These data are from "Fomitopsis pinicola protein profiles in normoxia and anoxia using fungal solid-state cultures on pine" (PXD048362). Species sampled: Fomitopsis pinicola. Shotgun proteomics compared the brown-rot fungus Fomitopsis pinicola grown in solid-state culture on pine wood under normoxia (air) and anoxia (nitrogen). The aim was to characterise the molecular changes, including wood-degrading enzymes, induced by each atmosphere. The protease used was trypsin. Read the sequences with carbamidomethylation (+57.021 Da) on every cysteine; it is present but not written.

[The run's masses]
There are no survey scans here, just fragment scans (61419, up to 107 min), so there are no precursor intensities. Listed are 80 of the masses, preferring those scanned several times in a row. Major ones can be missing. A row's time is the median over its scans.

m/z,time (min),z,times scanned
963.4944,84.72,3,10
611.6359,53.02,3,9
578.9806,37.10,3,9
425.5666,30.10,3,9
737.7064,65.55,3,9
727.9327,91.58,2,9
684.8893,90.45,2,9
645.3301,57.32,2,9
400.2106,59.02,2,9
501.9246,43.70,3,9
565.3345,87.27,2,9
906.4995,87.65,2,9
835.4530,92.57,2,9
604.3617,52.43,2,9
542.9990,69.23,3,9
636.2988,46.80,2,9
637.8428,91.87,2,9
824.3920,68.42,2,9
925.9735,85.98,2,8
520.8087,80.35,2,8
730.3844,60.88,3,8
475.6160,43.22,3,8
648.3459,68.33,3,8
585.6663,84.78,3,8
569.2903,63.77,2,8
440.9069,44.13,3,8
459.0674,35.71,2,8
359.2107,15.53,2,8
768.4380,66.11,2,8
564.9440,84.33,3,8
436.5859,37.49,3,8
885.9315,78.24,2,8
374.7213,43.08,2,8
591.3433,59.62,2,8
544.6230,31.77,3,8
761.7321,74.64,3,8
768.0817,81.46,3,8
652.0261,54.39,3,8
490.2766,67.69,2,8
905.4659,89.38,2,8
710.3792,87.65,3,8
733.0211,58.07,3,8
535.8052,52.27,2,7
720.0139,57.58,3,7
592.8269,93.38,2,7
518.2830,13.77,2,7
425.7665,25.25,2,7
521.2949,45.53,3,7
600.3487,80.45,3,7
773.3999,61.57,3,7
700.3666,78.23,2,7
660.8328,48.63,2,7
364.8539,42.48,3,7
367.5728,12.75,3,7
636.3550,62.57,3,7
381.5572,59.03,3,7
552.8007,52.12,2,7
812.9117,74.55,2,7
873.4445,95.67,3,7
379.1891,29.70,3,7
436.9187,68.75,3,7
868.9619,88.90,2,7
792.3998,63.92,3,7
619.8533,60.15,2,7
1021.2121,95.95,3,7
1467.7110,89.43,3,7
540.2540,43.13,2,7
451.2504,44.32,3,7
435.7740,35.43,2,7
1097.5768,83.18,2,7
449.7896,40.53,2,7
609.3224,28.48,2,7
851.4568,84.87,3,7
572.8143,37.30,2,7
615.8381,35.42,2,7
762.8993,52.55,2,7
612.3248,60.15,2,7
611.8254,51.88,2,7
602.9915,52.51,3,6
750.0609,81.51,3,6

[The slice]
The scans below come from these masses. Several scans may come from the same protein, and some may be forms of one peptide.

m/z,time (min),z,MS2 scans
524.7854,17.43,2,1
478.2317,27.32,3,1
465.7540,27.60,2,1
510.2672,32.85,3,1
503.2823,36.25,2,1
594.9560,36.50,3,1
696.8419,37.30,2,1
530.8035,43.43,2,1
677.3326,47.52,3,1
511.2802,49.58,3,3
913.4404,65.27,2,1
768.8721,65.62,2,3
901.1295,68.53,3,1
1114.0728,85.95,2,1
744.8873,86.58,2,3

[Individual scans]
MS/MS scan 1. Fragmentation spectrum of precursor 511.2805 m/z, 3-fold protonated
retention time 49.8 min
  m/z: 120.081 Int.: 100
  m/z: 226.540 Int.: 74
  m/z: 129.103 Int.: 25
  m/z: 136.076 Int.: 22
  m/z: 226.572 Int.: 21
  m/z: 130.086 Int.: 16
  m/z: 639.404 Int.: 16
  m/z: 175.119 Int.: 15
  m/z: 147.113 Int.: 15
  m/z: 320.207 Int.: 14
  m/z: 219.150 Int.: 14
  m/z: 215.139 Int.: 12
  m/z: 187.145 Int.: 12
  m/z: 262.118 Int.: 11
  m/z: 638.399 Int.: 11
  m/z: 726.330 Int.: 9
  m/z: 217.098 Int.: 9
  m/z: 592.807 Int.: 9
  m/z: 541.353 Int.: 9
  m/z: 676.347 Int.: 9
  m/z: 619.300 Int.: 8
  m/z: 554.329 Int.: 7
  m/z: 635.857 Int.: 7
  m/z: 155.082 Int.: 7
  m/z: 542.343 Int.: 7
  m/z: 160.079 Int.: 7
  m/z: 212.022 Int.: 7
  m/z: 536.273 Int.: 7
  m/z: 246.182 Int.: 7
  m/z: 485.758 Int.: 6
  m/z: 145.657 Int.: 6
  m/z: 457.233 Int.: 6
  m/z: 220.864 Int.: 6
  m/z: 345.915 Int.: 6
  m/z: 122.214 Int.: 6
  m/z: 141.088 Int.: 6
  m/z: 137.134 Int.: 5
Peak identities:
147.113 y1
246.182 y2
554.329 y10^2+
635.857 y11^2+
262.118 b2
129.103 y1-18
130.086 y1-17
120.081 Imm-F
136.076 Imm-Y
Proposed peptide: FNYPSRPDVPIVK [80%]

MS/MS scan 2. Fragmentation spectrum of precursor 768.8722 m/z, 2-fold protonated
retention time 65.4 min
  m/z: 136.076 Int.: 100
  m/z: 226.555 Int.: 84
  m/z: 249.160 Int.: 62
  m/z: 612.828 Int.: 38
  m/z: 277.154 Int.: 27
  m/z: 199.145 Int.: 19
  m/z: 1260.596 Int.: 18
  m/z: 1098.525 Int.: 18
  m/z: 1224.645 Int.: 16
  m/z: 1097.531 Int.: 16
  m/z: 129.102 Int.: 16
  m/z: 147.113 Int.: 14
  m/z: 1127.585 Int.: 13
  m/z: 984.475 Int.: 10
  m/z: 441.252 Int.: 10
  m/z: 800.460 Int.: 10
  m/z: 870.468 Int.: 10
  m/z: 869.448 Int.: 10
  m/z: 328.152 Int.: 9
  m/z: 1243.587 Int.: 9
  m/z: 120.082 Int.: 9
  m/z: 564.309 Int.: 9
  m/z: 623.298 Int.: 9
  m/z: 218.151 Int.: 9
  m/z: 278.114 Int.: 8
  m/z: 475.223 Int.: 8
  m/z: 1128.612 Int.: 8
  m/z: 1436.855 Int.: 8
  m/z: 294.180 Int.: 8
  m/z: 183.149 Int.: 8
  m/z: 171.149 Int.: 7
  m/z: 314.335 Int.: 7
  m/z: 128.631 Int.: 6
Peak identities:
147.113 y1
294.180 y2
441.252 y3
869.448 y7
1097.531 y9
1260.596 y10
277.154 b2
1243.587 b10
129.102 y1-18
249.160 a2
278.114 int. YN
328.152 int. PTE
475.223 int. PTEF
120.082 Imm-F
136.076 Imm-Y
Proposed peptide: IYYNNTPTEFFK [99%]

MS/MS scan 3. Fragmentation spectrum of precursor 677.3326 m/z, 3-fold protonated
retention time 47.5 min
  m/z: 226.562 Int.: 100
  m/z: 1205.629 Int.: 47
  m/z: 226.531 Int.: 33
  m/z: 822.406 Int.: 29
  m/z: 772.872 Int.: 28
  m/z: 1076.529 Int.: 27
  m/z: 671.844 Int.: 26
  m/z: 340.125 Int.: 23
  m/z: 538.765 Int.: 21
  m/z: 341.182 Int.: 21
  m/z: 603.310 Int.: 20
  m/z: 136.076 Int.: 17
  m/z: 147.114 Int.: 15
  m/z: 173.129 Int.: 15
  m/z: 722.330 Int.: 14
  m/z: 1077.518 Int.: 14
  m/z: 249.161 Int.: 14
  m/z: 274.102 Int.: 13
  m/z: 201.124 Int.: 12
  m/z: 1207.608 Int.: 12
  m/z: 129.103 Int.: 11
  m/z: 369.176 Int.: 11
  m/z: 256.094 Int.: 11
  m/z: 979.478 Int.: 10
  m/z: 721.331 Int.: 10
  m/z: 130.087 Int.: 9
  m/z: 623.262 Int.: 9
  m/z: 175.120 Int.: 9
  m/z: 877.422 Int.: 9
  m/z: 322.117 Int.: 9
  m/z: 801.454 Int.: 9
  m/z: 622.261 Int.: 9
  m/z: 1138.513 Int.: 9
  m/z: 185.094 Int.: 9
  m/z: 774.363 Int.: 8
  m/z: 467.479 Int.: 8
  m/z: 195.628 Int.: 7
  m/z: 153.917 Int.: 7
Peak identities:
147.114 y1
1205.629 y10
603.310 y10^2+
671.844 y11^2+
772.872 y13^2+
822.406 y14^2+
274.102 b3
1138.513 b11
129.103 y1-18
130.087 y1-17
256.094 b3-18
369.176 b4-18
322.117 int. SDH-18
340.125 int. SDH
Proposed peptide: EGSLVSDHPDTVDRDFLK [90%]

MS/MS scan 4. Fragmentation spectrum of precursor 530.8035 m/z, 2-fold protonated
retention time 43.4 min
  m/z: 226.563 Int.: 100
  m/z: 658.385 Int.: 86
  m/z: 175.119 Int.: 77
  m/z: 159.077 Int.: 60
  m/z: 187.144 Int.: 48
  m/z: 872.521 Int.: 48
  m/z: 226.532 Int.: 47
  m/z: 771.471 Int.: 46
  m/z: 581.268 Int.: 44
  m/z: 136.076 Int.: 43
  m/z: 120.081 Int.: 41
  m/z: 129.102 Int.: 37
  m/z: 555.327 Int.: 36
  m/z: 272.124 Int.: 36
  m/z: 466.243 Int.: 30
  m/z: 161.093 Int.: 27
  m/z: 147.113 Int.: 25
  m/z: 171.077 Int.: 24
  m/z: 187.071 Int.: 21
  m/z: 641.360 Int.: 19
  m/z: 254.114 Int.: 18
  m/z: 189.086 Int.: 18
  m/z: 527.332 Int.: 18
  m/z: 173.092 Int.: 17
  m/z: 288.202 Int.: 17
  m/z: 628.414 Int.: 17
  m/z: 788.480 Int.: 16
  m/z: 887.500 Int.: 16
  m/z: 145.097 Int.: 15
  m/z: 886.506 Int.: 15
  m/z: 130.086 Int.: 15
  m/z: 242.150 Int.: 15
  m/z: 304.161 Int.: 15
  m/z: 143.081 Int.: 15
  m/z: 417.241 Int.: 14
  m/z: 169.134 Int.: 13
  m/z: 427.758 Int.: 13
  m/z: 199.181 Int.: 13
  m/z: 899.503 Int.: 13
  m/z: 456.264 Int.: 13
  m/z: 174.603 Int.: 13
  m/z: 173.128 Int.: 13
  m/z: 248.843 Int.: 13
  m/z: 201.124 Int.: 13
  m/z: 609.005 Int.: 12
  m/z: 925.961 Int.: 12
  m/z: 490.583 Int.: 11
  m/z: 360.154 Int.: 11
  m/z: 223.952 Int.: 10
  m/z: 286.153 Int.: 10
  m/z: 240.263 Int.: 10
Peak identities:
175.119 y1
304.161 y2
417.241 y3
658.385 y5
771.471 y6
872.521 y7
189.086 b2
286.153 y2-18
641.360 y5-17
427.758 y7-18^2+
171.077 b2-18
272.124 b3-18
161.093 a2
Proposed peptide: STTIQLIER [99%]

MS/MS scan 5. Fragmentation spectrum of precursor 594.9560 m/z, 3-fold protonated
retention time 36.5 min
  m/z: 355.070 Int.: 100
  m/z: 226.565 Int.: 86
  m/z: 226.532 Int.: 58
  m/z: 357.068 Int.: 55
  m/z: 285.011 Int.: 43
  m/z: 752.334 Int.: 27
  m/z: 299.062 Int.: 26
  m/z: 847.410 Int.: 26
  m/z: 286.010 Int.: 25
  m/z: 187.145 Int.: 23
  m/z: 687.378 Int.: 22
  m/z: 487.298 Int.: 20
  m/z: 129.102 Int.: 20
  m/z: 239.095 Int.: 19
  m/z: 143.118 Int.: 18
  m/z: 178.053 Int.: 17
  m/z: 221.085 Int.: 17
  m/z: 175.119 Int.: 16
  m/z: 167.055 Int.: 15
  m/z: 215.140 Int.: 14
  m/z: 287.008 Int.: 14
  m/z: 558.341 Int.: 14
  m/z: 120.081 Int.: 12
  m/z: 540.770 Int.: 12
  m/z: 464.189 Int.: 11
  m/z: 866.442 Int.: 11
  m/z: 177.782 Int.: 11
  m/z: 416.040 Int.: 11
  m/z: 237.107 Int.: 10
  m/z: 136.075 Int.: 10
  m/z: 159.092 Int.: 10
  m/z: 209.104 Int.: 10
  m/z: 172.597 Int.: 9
Peak identities:
175.119 y1
487.298 y5
558.341 y6
687.378 y7
847.410 y8
209.104 b2
752.334 b7
Proposed peptide: AHEQSAQLACEAAGAIR [90%]

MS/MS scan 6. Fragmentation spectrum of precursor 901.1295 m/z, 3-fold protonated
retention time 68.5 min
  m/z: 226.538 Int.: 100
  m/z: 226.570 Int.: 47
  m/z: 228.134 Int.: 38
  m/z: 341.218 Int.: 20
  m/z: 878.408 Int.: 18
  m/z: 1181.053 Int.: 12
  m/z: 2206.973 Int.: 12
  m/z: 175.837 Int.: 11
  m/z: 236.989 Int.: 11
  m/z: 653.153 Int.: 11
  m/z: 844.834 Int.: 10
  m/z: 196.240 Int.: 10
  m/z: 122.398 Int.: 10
Peak identities:
878.408 y7
228.134 b2
341.218 b3
Proposed peptide: LNILLGATKPESEVTQEEIETACR [60%]

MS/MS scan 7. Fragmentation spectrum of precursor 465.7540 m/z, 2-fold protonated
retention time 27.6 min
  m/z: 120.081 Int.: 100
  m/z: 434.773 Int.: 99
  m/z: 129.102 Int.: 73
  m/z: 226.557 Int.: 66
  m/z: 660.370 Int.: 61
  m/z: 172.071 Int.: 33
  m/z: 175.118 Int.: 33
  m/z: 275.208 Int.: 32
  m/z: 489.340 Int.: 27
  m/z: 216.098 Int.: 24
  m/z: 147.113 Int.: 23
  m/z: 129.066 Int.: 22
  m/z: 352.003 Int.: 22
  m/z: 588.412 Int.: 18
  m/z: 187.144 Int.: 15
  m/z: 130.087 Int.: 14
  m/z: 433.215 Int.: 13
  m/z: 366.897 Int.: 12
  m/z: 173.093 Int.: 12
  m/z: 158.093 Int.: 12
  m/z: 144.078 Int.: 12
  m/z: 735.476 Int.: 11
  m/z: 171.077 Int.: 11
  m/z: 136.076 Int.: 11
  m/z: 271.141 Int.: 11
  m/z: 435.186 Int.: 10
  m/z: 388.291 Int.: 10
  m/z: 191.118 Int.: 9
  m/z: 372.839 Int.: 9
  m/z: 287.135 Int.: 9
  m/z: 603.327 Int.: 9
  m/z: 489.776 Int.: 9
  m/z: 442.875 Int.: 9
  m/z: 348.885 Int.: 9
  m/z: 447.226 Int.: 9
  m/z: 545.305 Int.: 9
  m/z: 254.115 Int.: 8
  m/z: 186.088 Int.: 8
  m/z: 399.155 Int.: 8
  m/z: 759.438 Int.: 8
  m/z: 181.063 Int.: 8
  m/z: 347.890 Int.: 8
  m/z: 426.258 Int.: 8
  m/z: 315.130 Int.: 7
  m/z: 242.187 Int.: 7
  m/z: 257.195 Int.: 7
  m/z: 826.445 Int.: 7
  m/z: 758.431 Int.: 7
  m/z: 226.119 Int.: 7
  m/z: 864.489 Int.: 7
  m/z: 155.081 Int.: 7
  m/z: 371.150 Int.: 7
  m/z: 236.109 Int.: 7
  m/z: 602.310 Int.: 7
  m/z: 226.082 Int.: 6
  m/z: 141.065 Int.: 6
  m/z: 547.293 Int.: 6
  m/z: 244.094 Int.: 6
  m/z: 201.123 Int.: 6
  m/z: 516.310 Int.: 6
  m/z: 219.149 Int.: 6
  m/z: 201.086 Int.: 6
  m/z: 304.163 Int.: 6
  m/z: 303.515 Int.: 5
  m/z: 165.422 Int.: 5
Peak identities:
175.118 y1
304.163 y2
516.310 y4
660.370 y6
759.438 y7
172.071 b2
271.141 b3
158.093 y1-17
287.135 y2-17
254.115 b3-17
144.078 a2
Proposed peptide: NGVGSLVER [98%]
Likely also present: TNAENEFVTIKK/3 at m/z 465.25, with y1 147.113, b2 216.098, y2 275.208, y3 388.291, y4 489.340, y5 588.412, y6 735.476

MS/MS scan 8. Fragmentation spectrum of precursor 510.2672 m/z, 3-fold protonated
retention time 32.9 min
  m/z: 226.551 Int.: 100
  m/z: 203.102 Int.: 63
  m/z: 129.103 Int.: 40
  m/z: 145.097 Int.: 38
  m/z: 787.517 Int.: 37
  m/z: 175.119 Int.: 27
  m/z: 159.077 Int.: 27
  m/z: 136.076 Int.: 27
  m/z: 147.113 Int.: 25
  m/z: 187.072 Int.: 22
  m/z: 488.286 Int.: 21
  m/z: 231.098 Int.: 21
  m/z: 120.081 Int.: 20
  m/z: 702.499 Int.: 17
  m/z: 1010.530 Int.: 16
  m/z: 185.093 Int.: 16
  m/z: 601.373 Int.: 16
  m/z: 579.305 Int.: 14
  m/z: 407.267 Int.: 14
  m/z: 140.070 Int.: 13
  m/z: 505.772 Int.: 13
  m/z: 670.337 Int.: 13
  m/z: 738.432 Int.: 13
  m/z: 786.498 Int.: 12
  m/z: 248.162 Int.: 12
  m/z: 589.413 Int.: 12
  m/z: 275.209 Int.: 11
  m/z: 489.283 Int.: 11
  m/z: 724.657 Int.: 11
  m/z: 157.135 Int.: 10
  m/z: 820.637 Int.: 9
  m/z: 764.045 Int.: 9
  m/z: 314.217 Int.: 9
Peak identities:
175.119 y1
488.286 y4
601.373 y5
738.432 y6
1010.530 y9
505.772 y9^2+
579.305 y10^2+
670.337 y12-17^2+
145.097 a2
120.081 Imm-F
Proposed peptide: TAQAFGSQHILAER [90%]

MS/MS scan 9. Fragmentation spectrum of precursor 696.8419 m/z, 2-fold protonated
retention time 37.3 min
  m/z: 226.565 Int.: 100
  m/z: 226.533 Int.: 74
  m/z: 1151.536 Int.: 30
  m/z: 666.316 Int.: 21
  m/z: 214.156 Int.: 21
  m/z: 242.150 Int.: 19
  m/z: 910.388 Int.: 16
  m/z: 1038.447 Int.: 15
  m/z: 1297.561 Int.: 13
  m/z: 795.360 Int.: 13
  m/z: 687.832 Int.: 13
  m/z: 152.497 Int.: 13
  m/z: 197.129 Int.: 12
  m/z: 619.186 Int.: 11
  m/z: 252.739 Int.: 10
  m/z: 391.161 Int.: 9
Peak identities:
666.316 y6
795.360 y7
910.388 y8
1038.447 y9
1151.536 y10
242.150 b2
214.156 a2
687.832 precursor-18^2+
Proposed peptide: QLLQDESGPYSR [90%]

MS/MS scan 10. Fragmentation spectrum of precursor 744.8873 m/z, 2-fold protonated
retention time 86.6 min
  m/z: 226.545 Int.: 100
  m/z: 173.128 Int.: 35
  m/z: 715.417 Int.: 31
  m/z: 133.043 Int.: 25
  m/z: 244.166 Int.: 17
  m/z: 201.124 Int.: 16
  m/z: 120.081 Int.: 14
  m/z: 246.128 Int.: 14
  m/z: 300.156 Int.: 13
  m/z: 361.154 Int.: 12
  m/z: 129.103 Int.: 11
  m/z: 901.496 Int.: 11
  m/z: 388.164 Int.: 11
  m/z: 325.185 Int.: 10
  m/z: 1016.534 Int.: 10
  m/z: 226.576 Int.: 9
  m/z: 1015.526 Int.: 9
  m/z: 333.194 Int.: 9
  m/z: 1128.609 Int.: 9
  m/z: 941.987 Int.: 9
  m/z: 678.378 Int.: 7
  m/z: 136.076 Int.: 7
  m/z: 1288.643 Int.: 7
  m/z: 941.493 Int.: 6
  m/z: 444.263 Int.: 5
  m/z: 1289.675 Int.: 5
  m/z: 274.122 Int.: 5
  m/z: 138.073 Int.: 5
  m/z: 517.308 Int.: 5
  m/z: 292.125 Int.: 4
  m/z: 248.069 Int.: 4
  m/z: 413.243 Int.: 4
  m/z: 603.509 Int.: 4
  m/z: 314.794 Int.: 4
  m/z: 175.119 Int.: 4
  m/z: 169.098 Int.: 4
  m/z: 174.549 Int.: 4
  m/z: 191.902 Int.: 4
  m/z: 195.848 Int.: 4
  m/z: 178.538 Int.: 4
Peak identities:
244.166 y2
715.417 y6
901.496 y7
1015.526 y8
1128.609 y9
1288.643 y10
201.124 b2
361.154 b3
129.103 y1-18
173.128 a2
325.185 int. PIN
388.164 int. CLN
120.081 Imm-F
133.043 Imm-C(cam)
1016.534 y8 isotope
Proposed peptide: TVCLNWPINFPK [99%]

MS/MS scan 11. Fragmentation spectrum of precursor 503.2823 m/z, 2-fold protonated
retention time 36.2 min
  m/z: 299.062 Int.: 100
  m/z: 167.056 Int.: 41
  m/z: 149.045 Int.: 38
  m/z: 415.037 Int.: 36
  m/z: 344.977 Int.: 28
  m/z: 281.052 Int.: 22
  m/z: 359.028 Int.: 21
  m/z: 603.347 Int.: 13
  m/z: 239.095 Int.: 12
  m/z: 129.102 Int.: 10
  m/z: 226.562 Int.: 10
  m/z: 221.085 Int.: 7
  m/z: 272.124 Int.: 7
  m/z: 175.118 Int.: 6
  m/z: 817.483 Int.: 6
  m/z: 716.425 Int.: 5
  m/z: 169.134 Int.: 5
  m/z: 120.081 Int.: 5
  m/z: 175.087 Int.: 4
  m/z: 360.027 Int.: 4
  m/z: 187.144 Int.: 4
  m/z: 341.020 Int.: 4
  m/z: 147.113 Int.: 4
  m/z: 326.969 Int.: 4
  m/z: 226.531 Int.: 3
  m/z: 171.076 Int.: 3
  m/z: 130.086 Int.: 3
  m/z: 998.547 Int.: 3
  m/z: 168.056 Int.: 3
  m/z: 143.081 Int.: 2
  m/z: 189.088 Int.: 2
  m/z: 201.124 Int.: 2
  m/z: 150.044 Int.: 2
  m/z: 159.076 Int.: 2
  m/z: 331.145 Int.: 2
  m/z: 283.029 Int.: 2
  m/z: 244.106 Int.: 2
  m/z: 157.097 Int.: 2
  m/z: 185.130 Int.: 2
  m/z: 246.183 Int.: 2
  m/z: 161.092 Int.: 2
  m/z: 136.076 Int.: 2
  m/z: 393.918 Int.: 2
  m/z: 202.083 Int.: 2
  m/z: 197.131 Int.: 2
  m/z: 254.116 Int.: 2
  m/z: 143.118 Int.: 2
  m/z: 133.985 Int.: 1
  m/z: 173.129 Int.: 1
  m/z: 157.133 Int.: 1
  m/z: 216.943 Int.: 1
Peak identities:
175.118 y1
716.425 y6
817.483 y7
189.088 b2
603.347 b6
171.076 b2-18
272.124 b3-18
161.092 a2
Proposed peptide: STTISLVER [90%]

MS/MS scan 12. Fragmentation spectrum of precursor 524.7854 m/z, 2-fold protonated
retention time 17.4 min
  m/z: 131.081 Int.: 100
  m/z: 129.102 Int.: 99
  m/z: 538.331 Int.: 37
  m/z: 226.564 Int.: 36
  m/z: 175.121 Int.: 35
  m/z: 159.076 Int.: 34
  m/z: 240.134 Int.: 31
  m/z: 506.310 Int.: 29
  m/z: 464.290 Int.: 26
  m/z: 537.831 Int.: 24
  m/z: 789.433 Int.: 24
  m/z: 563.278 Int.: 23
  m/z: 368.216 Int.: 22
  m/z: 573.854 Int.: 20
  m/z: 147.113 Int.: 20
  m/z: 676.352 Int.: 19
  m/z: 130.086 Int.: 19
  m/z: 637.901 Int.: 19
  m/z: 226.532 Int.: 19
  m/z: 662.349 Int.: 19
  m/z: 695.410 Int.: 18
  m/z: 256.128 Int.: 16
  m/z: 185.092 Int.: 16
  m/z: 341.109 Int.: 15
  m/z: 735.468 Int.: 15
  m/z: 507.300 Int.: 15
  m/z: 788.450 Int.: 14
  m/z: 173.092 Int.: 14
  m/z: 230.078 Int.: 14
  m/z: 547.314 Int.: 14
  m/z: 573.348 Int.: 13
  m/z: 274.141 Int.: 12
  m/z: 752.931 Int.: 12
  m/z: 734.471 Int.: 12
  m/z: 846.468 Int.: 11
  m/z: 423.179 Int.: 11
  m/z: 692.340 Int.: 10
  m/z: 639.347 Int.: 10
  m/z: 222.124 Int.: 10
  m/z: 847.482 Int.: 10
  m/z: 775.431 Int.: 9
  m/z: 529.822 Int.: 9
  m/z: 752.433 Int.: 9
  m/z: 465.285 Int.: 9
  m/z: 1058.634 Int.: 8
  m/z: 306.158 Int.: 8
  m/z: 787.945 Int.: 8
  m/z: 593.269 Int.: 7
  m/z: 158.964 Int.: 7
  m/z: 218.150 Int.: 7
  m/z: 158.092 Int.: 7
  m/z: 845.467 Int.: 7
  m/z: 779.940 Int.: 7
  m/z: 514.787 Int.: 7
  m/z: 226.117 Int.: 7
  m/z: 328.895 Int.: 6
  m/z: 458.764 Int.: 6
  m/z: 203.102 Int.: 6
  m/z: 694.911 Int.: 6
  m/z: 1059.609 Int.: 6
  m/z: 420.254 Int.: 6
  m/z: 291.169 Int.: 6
Peak identities:
147.113 y1
291.169 y3
563.278 y7
662.349 y8
775.431 y9
846.468 y10
203.102 b2
274.141 b3
129.102 y1-18
130.086 y1-17
185.092 b2-18
256.128 b3-18
Proposed peptide: TTALVGASGSGK [90%]

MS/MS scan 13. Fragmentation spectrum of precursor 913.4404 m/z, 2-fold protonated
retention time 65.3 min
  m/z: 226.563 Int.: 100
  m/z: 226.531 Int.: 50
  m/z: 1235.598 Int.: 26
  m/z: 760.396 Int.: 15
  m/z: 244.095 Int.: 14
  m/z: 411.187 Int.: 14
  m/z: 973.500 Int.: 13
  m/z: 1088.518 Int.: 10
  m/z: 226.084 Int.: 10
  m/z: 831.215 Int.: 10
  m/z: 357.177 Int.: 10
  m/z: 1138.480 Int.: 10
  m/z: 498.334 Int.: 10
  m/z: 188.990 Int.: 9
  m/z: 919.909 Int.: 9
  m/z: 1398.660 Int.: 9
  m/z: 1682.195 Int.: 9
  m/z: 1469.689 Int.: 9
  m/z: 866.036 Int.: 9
Peak identities:
760.396 y8
973.500 y10
1088.518 y11
1235.598 y12
1398.660 y13
1469.689 y14
244.095 b2
357.177 b3
226.084 b2-18
411.187 b4-17
Proposed peptide: QDIAYFDNVGAGEVATR [90%]

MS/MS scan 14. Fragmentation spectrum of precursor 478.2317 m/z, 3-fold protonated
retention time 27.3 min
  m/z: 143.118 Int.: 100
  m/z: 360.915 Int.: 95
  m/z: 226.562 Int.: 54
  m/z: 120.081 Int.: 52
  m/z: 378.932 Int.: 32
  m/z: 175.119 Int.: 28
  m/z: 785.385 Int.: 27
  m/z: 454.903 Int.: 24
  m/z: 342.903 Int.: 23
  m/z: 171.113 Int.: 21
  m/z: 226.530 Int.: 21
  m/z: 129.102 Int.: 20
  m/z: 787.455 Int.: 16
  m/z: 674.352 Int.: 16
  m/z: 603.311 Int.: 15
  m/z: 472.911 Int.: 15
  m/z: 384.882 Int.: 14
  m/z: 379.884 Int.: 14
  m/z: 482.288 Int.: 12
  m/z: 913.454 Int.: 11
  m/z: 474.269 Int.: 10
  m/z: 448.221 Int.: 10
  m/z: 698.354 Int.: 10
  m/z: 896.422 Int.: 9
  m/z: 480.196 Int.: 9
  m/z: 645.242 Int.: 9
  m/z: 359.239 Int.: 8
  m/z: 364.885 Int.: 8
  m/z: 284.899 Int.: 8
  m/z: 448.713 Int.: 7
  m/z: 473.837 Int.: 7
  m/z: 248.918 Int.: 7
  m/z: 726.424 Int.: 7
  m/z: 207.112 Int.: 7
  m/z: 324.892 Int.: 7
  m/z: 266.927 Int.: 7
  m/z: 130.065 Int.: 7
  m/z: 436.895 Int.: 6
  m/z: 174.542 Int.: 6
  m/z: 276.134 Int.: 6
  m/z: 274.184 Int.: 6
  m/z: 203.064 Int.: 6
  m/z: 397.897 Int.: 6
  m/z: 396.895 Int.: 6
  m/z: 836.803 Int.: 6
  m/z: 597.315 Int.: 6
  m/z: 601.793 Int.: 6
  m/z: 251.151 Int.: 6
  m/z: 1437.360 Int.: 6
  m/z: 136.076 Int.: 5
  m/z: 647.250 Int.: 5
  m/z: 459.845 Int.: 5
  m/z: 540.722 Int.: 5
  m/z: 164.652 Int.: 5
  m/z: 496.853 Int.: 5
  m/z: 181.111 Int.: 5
Peak identities:
175.119 y1
274.184 y2
482.288 y4
597.315 y5
698.354 y6
785.385 y7
913.454 y8
171.113 b2
896.422 y8-17
448.221 y8-18^2+
448.713 y8-17^2+
143.118 a2
120.081 Imm-F
Proposed peptide: GIDSFQSTDAHVR [99%]
Likely also present: LHCSM(ox)LAEDAIR/3 at m/z 477.90, with b2 251.151, y3 359.239, y4 474.269, y5 603.311, y6 674.352

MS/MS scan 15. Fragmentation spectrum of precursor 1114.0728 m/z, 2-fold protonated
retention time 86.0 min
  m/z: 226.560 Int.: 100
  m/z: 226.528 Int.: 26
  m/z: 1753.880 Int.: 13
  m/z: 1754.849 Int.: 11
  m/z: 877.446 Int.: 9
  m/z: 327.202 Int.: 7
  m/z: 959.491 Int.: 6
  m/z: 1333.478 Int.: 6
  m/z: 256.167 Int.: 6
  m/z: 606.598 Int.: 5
Peak identities:
959.491 y9
1753.880 y17
877.446 y17^2+
256.167 b3
327.202 b4
Proposed peptide: ALAAFPNGAQDLVVDDGEGVLR [60%]

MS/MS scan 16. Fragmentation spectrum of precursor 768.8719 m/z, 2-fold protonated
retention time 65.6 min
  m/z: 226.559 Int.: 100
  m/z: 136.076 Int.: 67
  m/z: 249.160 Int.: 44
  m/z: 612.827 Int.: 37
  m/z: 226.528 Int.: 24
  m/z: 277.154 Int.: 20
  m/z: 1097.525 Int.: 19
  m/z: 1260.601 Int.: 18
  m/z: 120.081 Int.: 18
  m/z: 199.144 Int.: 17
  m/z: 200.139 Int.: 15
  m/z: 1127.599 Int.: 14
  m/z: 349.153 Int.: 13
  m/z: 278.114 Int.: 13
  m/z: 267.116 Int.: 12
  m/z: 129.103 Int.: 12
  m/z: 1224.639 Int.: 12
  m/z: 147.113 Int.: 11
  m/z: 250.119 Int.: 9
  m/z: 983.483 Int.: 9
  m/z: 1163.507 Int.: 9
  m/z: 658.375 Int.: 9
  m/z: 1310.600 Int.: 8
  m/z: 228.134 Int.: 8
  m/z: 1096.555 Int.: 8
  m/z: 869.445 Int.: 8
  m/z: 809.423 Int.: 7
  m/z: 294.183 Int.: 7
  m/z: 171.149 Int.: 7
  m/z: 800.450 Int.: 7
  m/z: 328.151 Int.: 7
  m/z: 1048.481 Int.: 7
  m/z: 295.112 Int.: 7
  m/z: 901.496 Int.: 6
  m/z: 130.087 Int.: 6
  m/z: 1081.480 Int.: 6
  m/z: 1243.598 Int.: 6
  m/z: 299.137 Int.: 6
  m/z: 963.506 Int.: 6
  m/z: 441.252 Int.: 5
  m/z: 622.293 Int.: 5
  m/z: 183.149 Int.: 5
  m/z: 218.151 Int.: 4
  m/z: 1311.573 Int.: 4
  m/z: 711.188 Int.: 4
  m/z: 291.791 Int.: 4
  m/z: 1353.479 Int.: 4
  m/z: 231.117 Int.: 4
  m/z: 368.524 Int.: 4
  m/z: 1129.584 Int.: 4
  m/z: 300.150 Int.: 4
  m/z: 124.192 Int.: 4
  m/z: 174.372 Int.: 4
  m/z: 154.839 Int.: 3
Same precursor as scan 2 and at about the same time. Recurring here: scan 2's b2, y1, y2, y3, y7, y9 and y10.
Peak identities:
147.113 y1
294.183 y2
441.252 y3
869.445 y7
983.483 y8
1097.525 y9
1260.601 y10
277.154 b2
129.103 y1-18
130.087 y1-17
622.293 y10-17^2+
249.160 a2
328.151 int. PTE
120.081 Imm-F
136.076 Imm-Y
Proposed peptide: IYYNNTPTEFFK [99%]

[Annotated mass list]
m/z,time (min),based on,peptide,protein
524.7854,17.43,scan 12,TTALVGASGSGK,ABC multidrug transporter MDR1 (S8ELP5)
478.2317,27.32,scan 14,GIDSFQSTDAHVR,ABC multidrug transporter MDR1 (S8ELP5)
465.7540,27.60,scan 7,NGVGSLVER,N-acetyltransferase domain-containing protein (S8EKV5)
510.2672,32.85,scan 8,TAQAFGSQHILAER,ABC multidrug transporter MDR1 (S8ELP5)
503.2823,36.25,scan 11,STTISLVER,ABC multidrug transporter MDR1 (S8ELP5)
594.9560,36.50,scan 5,AHEQSAQLACEAAGAIR,ABC multidrug transporter MDR1 (S8ELP5)
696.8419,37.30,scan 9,QLLQDESGPYSR,ABC multidrug transporter MDR1 (S8ELP5)
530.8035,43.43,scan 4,STTIQLIER,ABC multidrug transporter MDR1 (S8ELP5)
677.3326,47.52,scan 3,EGSLVSDHPDTVDRDFLK,Cyclase (S8FIZ1)
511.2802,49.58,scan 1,FNYPSRPDVPIVK (uncertain),"ABC multidrug transporter MDR1 (S8ELP5), if the peptide is right"
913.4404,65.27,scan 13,QDIAYFDNVGAGEVATR,ABC multidrug transporter MDR1 (S8ELP5)
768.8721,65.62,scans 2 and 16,IYYNNTPTEFFK,Cyclase (S8FIZ1)
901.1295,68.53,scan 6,LNILLGATKPESEVTQEEIETACR (uncertain),"ABC multidrug transporter MDR1 (S8ELP5), if the peptide is right"
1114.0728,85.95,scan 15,ALAAFPNGAQDLVVDDGEGVLR (uncertain),"N-acetyltransferase domain-containing protein (S8EKV5), if the peptide is right"
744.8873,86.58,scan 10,TVCLNWPINFPK,Cyclase (S8FIZ1)

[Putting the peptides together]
- Scans 2, 3, 10 and 16: 3 peptides of Cyclase (FOMPIDRAFT_1051572, S8FIZ1, Fomitopsis schrenkii). These scans cover residues 57-68 and 118-147 of its 333 residues.
- Scans 4, 5, 8, 9, 11, 12, 13 and 14: 8 peptides of ABC multidrug transporter MDR1 (FOMPIDRAFT_1021469, S8ELP5, Fomitopsis schrenkii). These scans cover residues 192-208, 297-310, 456-476, 657-668, 783-795, 936-952 and 1126-1134 of its 1330 residues. Scans 1 and 6 may belong here too.